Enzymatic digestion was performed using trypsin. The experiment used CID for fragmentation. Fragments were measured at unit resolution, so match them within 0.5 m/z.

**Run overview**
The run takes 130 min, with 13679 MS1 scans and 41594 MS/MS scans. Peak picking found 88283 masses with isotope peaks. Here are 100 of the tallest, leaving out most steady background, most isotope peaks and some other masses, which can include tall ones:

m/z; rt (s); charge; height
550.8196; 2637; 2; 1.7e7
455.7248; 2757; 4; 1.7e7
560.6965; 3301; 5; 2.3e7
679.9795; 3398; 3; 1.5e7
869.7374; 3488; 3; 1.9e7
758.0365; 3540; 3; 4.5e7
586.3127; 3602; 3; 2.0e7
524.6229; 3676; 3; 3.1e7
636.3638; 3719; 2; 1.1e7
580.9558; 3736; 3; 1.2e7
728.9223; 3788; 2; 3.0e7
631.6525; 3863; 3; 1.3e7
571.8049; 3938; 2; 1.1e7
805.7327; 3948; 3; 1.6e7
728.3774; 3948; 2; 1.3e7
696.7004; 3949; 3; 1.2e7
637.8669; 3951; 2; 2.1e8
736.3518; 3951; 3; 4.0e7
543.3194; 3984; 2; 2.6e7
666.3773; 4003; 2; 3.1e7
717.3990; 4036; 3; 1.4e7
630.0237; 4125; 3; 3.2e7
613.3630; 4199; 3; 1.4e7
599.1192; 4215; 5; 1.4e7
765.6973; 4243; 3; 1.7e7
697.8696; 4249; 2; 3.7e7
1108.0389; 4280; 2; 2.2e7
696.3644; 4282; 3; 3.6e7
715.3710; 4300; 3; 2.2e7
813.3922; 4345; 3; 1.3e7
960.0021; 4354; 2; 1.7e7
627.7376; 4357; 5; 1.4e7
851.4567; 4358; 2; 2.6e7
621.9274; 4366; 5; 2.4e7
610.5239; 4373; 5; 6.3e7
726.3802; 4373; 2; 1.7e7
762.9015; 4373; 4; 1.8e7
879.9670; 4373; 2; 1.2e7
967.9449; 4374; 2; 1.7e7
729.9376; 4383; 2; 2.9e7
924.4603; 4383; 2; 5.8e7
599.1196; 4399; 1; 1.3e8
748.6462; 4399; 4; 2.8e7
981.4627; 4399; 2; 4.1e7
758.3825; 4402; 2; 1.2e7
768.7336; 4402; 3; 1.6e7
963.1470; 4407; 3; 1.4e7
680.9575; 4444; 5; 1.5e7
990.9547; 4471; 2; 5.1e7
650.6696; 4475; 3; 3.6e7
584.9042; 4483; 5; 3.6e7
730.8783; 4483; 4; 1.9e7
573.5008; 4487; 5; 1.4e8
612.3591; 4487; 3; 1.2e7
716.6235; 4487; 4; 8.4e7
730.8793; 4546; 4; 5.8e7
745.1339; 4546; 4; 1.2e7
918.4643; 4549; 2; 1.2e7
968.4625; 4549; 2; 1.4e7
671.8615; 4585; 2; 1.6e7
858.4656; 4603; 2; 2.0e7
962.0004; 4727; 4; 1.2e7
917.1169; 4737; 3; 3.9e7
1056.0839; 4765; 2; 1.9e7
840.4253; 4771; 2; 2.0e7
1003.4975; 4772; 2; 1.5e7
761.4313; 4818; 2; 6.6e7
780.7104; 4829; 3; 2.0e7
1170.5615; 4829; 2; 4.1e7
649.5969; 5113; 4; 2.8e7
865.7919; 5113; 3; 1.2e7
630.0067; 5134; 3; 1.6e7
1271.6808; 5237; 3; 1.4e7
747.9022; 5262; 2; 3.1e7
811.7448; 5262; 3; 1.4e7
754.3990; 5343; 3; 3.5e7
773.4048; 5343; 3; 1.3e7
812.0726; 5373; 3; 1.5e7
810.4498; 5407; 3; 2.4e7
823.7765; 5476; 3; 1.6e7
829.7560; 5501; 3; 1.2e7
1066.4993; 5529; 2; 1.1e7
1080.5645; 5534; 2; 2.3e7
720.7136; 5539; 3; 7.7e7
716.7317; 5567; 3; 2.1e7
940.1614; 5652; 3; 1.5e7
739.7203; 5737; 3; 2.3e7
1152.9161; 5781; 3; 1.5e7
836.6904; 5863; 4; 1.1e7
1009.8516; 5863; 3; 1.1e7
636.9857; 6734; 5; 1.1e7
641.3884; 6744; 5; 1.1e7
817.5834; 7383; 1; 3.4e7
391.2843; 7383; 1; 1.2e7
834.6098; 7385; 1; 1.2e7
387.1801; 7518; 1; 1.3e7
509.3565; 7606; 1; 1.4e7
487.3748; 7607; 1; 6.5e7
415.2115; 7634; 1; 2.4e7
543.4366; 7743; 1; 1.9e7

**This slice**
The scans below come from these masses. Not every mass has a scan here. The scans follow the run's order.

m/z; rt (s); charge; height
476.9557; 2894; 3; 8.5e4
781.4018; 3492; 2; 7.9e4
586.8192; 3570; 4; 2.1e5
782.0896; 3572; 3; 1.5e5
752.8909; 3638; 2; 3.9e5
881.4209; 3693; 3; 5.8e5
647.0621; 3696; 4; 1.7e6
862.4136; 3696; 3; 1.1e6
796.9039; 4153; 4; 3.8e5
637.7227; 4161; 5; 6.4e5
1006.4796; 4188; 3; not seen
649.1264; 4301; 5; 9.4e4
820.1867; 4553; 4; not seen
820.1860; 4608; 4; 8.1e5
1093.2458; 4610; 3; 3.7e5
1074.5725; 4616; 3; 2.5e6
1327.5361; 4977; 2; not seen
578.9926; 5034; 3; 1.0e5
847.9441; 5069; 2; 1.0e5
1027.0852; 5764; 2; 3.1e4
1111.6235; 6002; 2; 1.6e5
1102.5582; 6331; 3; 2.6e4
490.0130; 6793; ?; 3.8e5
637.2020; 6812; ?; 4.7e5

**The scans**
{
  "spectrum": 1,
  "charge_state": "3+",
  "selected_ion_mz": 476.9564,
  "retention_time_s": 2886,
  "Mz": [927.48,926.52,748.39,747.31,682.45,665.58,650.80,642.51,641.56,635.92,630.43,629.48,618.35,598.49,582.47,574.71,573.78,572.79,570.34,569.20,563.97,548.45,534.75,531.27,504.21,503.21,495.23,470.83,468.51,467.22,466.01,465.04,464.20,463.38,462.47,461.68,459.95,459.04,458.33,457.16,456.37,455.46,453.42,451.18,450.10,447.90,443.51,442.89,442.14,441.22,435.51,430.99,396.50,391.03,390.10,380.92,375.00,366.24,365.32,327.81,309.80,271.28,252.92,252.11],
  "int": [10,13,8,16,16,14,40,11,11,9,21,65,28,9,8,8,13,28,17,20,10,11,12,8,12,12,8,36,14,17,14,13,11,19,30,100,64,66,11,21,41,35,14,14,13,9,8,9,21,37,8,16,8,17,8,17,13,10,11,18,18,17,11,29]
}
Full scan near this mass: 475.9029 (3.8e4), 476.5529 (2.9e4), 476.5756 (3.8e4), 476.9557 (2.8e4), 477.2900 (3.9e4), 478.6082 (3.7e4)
Peptide: VLRSILEDLRSK (confidence 99%)
What each peak is:
390.10: y3
430.99: y7++
456.37: b4
503.21: y4
598.49: b10++
618.35: y5
665.58: y11++
682.45: b6
747.31: y6
748.39: y6 13C
926.52: b8
927.48: b8 13C

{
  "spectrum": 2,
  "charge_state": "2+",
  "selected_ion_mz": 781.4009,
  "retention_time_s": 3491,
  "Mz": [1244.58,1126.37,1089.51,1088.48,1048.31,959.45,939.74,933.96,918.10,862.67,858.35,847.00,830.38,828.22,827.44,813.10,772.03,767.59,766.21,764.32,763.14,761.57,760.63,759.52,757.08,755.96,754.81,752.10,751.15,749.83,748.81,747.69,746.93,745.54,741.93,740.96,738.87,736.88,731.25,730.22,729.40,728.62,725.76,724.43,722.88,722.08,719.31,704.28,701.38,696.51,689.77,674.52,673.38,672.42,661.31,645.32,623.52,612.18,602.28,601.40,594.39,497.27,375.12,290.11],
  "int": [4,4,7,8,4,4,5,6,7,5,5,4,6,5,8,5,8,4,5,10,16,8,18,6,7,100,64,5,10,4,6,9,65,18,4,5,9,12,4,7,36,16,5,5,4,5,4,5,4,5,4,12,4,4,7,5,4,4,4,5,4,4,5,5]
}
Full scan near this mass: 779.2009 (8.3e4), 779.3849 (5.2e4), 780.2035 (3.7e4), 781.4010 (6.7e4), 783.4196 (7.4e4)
Peptide: (cam)-LFGVDDGSLQQVAR (confidence 40%); other (confidence 60%)
What each peak is:
290.11: a2
375.12: b3
601.40: y5
704.28: b6
830.38: b8-H2O
858.35: y8
1088.48: y10
1244.58: y12

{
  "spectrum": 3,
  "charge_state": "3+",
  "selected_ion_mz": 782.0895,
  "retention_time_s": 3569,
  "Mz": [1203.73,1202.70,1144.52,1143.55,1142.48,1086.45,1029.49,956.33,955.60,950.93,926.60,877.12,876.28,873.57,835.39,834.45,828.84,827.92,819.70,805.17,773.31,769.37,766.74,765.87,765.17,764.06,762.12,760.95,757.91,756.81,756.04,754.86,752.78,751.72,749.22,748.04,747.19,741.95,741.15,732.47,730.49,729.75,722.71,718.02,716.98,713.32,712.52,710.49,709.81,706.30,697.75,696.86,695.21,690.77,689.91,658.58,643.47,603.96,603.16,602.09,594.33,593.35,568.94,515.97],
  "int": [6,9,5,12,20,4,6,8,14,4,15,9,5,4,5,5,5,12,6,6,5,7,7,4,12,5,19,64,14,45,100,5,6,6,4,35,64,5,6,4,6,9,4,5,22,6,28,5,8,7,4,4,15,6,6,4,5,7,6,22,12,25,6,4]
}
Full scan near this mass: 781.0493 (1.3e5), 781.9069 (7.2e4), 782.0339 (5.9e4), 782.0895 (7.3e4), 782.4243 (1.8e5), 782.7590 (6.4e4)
Peptide: RAPTC(cam)SLDGALPLSAQIPALHR (confidence 90%)
What each peak is:
593.35: y5
594.33: y5 13C
602.09: y11++
658.58: y12++
747.19: b15-H2O++
756.04: b15++
769.37: b7-NH3
834.45: y7
1029.49: b10
1142.48: b11
1143.55: b11 13C
1202.70: y11
1203.73: y11 13C

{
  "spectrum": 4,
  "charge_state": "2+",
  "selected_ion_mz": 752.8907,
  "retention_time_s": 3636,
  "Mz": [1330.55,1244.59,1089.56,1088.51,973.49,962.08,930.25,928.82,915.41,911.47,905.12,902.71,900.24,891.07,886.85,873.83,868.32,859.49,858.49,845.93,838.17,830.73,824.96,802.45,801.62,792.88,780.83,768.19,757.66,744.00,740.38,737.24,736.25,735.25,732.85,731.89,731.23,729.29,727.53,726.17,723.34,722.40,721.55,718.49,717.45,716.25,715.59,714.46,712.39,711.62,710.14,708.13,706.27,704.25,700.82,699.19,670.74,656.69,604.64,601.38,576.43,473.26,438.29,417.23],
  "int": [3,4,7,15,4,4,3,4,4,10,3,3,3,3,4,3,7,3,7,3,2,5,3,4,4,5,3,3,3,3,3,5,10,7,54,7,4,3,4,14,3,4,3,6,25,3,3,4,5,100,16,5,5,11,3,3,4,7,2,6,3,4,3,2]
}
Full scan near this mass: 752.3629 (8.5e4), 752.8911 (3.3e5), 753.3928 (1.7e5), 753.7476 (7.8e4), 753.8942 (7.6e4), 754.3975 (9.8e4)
Peptide: LFGVDDGSLQQVAR (confidence 90%)
What each peak is:
417.23: b4
473.26: y4
601.38: y5
704.25: b7
714.46: y6
858.49: y8
859.49: y8 13C
973.49: y9
1088.51: y10
1089.56: y10 13C
1244.59: y12

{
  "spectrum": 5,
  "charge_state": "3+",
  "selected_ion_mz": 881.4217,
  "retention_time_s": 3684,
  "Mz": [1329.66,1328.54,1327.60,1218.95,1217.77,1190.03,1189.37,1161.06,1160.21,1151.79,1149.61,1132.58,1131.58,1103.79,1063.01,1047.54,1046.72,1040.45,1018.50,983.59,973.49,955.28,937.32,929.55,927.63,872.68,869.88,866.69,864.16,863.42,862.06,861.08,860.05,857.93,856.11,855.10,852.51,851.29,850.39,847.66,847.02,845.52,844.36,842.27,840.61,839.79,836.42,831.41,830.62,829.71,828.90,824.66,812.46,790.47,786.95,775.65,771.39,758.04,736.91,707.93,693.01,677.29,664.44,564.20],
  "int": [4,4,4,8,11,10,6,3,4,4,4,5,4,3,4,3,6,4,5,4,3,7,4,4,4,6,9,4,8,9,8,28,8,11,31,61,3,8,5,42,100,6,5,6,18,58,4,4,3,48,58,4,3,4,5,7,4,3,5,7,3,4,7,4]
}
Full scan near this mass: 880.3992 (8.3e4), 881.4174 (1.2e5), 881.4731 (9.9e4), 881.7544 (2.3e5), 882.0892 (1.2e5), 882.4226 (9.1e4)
Peptide: no reliable match

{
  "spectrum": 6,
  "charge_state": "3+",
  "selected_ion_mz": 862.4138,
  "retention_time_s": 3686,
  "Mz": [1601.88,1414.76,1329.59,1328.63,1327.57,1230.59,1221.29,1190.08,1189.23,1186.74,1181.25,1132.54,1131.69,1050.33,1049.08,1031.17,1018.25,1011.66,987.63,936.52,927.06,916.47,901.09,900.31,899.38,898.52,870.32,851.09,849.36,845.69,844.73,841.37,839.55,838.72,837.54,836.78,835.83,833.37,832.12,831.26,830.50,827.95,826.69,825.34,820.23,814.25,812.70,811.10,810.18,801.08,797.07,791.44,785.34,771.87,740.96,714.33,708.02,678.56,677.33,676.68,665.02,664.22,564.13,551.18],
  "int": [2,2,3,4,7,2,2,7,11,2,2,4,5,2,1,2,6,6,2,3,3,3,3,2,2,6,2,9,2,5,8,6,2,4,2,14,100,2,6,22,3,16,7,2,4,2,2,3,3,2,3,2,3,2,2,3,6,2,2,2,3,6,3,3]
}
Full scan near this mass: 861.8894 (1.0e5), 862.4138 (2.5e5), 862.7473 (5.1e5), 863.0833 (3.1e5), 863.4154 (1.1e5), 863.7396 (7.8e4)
Peptide: AHDGGIYAISWSPDSTHLLSASGDK (confidence 99%)
What each peak is:
551.18: b6
564.13: y6
678.56: b13++
708.02: y14++
714.33: b7
785.34: b8
801.08: y15++
835.83: y16-H2O++ or y16-NH3++
844.73: y16++
901.09: y17++
936.52: y18++
1018.25: y19++
1131.69: y22++
1189.23: y23++
1230.59: y12
1327.57: y13
1328.63: y13 13C
1414.76: y14

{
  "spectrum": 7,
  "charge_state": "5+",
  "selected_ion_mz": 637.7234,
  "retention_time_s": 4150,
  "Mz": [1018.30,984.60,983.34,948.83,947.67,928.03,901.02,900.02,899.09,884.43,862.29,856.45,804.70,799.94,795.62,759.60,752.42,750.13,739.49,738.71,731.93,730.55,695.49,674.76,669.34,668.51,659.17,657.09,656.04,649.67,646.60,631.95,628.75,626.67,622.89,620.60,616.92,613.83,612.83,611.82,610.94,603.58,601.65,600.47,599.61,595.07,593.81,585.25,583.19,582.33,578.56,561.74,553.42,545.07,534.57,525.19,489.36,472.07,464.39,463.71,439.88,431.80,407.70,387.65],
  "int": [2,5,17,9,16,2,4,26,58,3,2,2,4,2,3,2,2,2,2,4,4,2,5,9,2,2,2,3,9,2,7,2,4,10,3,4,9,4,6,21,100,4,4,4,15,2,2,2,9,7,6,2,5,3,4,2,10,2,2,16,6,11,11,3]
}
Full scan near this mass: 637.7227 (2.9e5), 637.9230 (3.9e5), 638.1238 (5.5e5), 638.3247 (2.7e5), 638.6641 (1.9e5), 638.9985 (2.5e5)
Peptide: FILREDPAYLHYYDPAGGEDPLGAVHLR (confidence 90%)
What each peak is:
431.80: y8++
463.71: y14+++
489.36: y9++
610.94: y17+++ or y12++
656.04: b16+++
674.76: b17+++
899.09: b14++
947.67: b15++
983.34: b16++

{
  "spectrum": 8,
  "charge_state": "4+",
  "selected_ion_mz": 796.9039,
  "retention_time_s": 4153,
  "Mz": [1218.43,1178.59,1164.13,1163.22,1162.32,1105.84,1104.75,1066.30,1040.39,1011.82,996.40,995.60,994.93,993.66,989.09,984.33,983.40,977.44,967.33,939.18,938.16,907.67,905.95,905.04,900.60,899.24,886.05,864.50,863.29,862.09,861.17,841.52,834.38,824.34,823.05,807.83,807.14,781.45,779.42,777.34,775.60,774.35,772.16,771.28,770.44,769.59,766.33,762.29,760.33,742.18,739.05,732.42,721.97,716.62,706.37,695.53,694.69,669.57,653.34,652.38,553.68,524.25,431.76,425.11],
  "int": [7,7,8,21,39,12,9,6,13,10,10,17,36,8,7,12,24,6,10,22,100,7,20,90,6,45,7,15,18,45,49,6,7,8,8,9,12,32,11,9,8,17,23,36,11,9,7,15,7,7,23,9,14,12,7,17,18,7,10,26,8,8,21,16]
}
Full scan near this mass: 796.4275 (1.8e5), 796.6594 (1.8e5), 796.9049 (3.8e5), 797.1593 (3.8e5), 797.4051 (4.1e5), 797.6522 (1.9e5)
Peptide: FILREDPAYLHYYDPAGGEDPLGAVHLR (confidence 99%)
What each peak is:
425.11: y3
431.76: y8++
524.25: y4
652.38: y6
653.34: y6 13C
694.69: y14++
774.35: b6
841.52: b13++
899.24: b14++
938.16: y25+++ or b15-H2O++
977.44: y9
1011.82: b17++
1040.39: y19++ or b18++
1104.75: b19++
1162.32: b20++
1218.43: b10

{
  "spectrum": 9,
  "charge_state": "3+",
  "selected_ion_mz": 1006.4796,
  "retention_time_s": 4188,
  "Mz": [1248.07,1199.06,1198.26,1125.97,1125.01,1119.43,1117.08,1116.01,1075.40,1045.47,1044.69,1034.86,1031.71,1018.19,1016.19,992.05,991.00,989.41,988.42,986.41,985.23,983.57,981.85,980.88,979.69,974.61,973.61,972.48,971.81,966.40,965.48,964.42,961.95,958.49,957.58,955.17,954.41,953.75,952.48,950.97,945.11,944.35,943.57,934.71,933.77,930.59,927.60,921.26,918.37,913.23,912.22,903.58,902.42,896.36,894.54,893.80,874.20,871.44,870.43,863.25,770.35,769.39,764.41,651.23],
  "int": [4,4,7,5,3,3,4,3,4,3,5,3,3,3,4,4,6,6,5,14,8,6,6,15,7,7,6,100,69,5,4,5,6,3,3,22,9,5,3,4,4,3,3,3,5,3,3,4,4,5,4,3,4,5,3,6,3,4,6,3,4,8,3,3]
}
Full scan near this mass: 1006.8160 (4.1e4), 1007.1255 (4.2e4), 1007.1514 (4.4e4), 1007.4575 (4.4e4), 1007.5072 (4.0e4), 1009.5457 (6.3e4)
Peptide: (cam)-ATFM(ox)VGSYGPRPEEYEFLTPVEEAPK (confidence 35%); other (confidence 65%)
What each peak is:
769.39: y7
770.35: y7 13C
870.43: y8
871.44: y8 13C
983.57: y9

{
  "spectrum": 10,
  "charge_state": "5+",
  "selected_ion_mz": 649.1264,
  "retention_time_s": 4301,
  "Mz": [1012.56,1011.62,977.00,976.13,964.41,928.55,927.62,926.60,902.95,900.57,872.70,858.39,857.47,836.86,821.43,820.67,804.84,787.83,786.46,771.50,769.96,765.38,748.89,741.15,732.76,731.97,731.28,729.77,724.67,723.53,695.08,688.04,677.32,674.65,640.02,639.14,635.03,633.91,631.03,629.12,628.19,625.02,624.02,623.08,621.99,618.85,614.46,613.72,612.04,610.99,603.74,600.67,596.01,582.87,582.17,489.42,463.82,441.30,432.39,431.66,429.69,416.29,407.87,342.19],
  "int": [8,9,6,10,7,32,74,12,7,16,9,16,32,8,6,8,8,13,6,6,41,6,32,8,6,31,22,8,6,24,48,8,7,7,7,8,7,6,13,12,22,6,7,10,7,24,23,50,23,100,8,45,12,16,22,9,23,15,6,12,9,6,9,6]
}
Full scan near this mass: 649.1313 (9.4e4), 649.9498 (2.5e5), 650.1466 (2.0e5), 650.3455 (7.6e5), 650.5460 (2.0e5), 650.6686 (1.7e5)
Peptide: none found

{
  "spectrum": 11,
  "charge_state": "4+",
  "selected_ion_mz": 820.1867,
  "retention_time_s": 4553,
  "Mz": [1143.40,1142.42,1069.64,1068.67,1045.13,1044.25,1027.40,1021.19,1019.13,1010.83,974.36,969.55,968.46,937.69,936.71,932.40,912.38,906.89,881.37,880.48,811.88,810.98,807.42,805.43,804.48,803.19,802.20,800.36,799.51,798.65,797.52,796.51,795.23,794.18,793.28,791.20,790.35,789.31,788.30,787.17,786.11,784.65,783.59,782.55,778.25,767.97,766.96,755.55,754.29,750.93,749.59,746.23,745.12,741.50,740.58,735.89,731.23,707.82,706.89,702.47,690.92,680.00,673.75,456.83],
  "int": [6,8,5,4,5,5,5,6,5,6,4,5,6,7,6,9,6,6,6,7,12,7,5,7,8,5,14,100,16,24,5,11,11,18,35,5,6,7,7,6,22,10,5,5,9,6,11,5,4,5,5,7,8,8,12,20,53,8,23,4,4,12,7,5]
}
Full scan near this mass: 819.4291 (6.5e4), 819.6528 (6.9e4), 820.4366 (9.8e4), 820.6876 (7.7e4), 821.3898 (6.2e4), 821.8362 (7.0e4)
Peptide: unknown

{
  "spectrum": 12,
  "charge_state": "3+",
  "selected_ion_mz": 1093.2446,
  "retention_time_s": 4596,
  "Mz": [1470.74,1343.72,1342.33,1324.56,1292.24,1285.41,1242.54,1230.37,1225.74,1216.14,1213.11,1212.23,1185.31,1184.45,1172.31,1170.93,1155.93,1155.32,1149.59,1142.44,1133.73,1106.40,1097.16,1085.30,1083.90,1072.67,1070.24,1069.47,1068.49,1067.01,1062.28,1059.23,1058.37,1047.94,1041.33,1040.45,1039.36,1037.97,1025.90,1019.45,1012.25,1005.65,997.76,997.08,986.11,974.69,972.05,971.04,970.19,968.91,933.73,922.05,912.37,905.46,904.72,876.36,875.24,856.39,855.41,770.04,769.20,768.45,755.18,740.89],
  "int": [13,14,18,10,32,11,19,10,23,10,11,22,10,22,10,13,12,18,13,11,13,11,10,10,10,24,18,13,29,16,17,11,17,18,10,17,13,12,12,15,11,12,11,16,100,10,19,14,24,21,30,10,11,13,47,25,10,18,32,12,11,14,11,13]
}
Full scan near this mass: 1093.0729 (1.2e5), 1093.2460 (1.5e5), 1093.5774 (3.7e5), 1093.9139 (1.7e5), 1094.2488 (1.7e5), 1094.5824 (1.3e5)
Peptide: none found

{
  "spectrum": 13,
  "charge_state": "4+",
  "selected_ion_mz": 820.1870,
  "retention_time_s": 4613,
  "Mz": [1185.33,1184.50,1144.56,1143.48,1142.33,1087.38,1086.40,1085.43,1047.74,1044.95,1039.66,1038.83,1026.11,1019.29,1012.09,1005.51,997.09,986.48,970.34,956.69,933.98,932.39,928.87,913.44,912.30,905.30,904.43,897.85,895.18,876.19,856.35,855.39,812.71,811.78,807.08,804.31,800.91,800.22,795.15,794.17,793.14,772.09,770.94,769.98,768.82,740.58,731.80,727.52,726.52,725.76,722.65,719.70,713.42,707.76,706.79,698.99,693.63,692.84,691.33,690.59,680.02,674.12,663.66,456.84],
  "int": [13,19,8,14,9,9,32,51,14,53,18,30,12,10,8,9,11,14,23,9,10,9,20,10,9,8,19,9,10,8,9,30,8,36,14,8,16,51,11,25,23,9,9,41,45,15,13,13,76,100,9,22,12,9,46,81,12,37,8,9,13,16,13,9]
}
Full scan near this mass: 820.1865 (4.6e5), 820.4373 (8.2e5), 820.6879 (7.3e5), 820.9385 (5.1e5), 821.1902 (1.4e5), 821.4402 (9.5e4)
Peptide: no peptide assigned

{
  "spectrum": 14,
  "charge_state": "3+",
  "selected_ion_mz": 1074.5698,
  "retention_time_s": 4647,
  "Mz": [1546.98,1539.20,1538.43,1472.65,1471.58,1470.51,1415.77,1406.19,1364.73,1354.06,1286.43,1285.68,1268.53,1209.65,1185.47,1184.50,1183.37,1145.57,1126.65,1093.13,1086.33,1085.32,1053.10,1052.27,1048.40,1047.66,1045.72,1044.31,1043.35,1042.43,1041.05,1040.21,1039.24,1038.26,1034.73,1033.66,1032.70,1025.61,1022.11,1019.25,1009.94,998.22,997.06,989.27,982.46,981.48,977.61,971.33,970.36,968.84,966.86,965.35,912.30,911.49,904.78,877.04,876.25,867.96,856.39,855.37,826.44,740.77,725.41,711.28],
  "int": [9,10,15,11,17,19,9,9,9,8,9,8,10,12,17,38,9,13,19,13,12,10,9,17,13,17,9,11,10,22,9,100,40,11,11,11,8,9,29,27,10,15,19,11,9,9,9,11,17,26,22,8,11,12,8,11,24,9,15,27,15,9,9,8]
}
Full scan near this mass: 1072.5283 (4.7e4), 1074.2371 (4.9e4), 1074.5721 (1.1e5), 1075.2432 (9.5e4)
Peptide: KNIILEEGKEILVGDVGQTVDDPYTTFVK as its M+1 isotope (confidence 50%); KNIILEEGKEILVGDVGQ(deam)TVDDPYTTFVK (confidence 20%); other (confidence 30%)
What each peak is (top candidate):
711.28: b6
826.44: b15++
855.37: y7
856.39: y7 13C
876.25: b16++ or b24+++
970.36: y8
971.33: y8 13C
977.61: y18++
1019.25: b19++
1085.32: y9
1184.50: y10
1185.47: y10 13C
1268.53: y11-NH3
1285.68: y11
1470.51: y13
1471.58: y13 13C
1546.98: y28++

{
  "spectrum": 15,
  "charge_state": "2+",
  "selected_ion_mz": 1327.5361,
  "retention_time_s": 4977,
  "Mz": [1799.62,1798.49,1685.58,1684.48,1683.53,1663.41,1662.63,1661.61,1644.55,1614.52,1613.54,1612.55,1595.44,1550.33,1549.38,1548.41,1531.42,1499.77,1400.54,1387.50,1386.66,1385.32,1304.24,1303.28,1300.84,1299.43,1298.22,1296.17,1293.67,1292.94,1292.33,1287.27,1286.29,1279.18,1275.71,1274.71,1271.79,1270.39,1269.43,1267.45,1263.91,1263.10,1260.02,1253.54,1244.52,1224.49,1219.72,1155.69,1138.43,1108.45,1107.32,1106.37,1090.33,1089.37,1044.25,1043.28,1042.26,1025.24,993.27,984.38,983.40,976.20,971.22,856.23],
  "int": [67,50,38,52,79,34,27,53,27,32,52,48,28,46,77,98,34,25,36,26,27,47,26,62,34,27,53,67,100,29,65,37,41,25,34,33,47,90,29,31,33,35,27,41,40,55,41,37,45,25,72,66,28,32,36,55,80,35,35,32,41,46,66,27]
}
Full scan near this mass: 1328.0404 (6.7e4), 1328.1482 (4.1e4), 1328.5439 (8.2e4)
Peptide: SYLVDNDGEIYDDIADGC(cam)IYDND (confidence 90%)
What each peak is:
856.23: y7
971.22: y8
993.27: b9
1042.26: y9
1043.28: y9 13C
1089.37: b10-NH3
1090.33: b10-NH3 13C
1106.37: b10
1269.43: b11
1270.39: y11
1385.32: y12
1548.41: y13
1549.38: y13 13C
1612.55: b14
1613.54: b14 13C
1644.55: y14-NH3
1661.61: y14
1662.63: y14 13C
1683.53: b15
1684.48: b15 13C

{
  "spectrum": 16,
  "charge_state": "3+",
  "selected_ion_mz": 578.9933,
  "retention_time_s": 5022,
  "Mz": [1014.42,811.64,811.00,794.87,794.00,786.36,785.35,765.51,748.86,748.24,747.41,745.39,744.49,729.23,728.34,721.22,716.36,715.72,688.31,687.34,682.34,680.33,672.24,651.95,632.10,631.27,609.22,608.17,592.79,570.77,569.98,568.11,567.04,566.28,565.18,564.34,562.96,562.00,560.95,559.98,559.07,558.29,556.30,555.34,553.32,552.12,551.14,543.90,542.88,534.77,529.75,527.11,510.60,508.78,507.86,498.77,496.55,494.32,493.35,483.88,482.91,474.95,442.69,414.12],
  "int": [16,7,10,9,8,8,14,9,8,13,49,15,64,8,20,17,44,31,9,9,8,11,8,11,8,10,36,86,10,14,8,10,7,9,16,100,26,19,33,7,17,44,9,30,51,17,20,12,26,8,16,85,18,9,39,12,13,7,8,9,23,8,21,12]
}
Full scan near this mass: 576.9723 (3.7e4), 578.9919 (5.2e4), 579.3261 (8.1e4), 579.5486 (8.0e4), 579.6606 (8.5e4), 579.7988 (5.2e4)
Peptide: (cam)-ALTDKVTDLLGGLFSK (confidence 40%); other (confidence 60%)
What each peak is:
498.77: b9-H2O++ or y14+++
507.86: b9++
551.14: y5
564.34: b10++
568.11: b5-H2O
592.79: b11++
608.17: y6
609.22: y6 13C
721.22: y7
747.41: y14++
794.87: b15++ or y15-H2O++
1014.42: b9

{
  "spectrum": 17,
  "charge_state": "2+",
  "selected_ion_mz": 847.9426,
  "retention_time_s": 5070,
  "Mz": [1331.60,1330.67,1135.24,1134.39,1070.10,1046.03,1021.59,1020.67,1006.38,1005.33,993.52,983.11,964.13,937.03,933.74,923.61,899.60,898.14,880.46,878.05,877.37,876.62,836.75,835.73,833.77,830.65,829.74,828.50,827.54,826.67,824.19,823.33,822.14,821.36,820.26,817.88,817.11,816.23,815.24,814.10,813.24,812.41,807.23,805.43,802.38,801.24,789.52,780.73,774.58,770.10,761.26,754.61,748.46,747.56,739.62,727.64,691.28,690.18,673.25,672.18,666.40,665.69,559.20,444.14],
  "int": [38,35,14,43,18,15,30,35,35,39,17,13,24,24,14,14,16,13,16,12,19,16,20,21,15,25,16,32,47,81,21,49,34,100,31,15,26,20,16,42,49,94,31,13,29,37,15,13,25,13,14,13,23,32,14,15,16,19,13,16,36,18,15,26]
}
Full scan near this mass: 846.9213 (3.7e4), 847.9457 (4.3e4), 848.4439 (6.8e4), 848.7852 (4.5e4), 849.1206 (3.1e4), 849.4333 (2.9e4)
Peptide: unknown

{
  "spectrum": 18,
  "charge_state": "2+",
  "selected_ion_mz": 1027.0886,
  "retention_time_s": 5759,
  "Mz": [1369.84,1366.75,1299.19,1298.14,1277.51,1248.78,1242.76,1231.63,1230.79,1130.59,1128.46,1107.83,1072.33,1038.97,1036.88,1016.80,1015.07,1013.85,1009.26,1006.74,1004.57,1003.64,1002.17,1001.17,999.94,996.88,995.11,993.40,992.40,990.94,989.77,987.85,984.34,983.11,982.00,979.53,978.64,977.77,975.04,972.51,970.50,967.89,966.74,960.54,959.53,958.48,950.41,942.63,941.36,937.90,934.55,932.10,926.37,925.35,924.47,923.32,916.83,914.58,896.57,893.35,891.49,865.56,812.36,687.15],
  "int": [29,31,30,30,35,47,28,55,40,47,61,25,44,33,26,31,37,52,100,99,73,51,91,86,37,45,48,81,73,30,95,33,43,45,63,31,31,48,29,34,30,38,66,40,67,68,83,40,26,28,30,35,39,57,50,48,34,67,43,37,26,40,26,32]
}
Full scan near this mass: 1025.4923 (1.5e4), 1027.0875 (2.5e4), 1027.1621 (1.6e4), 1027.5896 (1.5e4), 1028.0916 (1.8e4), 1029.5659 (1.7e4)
Peptide: (cam)-GAQLAAENLGISLASLLLNK (confidence 35%); other (confidence 65%)
What each peak is:
687.15: y6
812.36: b8
925.35: b9
926.37: b9 13C
934.55: y18++
941.36: y9-NH3
958.48: y9
1128.46: y11

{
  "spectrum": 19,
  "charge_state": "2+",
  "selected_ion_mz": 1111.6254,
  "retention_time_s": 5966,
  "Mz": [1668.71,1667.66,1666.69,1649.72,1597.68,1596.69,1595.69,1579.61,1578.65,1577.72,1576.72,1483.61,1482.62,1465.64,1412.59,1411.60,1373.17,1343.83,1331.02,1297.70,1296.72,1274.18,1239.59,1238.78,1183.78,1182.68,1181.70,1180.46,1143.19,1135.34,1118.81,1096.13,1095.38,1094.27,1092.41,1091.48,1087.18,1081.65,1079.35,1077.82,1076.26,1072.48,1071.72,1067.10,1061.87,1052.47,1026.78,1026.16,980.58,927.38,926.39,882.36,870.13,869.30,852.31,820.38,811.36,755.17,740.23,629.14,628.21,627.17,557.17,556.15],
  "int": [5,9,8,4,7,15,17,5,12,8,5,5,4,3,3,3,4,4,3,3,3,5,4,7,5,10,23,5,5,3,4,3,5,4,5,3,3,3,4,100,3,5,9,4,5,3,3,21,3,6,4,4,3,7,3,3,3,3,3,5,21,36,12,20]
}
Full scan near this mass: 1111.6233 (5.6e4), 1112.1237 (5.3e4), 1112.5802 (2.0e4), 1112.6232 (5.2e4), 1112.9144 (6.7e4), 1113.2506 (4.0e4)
Peptide: (cam)-SISTSLPVLDLIDAIAPNAVR (confidence 40%); other (confidence 60%)
What each peak is:
556.15: y5
627.17: y6
811.36: y8
926.39: y9
927.38: a9
1052.47: b10-H2O
1296.72: b12
1297.70: b12 13C
1411.60: b13
1412.59: b13 13C
1482.62: b14
1576.72: y15
1577.72: b15-H2O
1595.69: b15
1596.69: b15 13C
1666.69: b16
1667.66: b16 13C

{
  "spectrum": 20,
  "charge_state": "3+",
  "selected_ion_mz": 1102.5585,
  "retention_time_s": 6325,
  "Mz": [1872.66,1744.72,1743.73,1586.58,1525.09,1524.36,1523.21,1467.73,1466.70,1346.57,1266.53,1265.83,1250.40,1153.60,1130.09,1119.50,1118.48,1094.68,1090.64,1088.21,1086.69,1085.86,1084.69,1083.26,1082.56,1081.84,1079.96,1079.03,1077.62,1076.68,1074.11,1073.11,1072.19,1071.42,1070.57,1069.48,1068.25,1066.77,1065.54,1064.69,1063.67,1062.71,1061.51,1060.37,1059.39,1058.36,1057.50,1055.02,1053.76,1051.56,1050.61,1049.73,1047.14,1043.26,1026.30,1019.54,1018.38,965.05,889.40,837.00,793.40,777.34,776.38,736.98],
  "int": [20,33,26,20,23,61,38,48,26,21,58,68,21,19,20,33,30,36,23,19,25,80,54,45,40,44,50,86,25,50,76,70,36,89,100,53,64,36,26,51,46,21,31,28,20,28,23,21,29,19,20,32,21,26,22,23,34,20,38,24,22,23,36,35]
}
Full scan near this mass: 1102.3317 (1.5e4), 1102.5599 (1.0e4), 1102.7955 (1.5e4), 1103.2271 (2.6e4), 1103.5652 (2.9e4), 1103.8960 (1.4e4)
Peptide: (ac)-ASALEQFVNSVRQLSAQGQMTQLC(cam)ELINK (confidence 90%)
What each peak is:
736.98: b13++
776.38: y6
777.34: y6 13C
793.40: b14++
837.00: b15++
889.40: y7
965.05: b18++
1094.68: b20++
1118.48: y9
1265.83: b23++
1466.70: b26++
1523.21: b27++
1743.73: b16
1744.72: b16 13C

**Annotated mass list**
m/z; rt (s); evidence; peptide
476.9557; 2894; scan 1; VLRSILEDLRSK
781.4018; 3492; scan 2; (cam)-LFGVDDGSLQQVAR (only a guess)
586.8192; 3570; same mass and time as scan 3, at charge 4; RAPTC(cam)SLDGALPLSAQIPALHR
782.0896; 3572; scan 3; RAPTC(cam)SLDGALPLSAQIPALHR
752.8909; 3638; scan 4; LFGVDDGSLQQVAR
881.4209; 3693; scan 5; unknown
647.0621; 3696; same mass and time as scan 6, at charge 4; AHDGGIYAISWSPDSTHLLSASGDK
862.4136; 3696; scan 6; AHDGGIYAISWSPDSTHLLSASGDK
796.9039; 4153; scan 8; FILREDPAYLHYYDPAGGEDPLGAVHLR
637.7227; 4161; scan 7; FILREDPAYLHYYDPAGGEDPLGAVHLR
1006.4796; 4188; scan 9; (cam)-ATFM(ox)VGSYGPRPEEYEFLTPVEEAPK (only a guess)
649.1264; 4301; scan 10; unknown
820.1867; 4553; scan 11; unknown
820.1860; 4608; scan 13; unknown
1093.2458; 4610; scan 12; unknown
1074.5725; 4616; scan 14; KNIILEEGKEILVGDVGQTVDDPYTTFVK as its M+1 isotope (uncertain)
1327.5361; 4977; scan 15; SYLVDNDGEIYDDIADGC(cam)IYDND
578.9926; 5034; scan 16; (cam)-ALTDKVTDLLGGLFSK (only a guess)
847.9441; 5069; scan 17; unknown
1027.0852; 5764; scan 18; (cam)-GAQLAAENLGISLASLLLNK (only a guess)
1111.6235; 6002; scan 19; (cam)-SISTSLPVLDLIDAIAPNAVR (only a guess)
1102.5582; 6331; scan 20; (ac)-ASALEQFVNSVRQLSAQGQMTQLC(cam)ELINK
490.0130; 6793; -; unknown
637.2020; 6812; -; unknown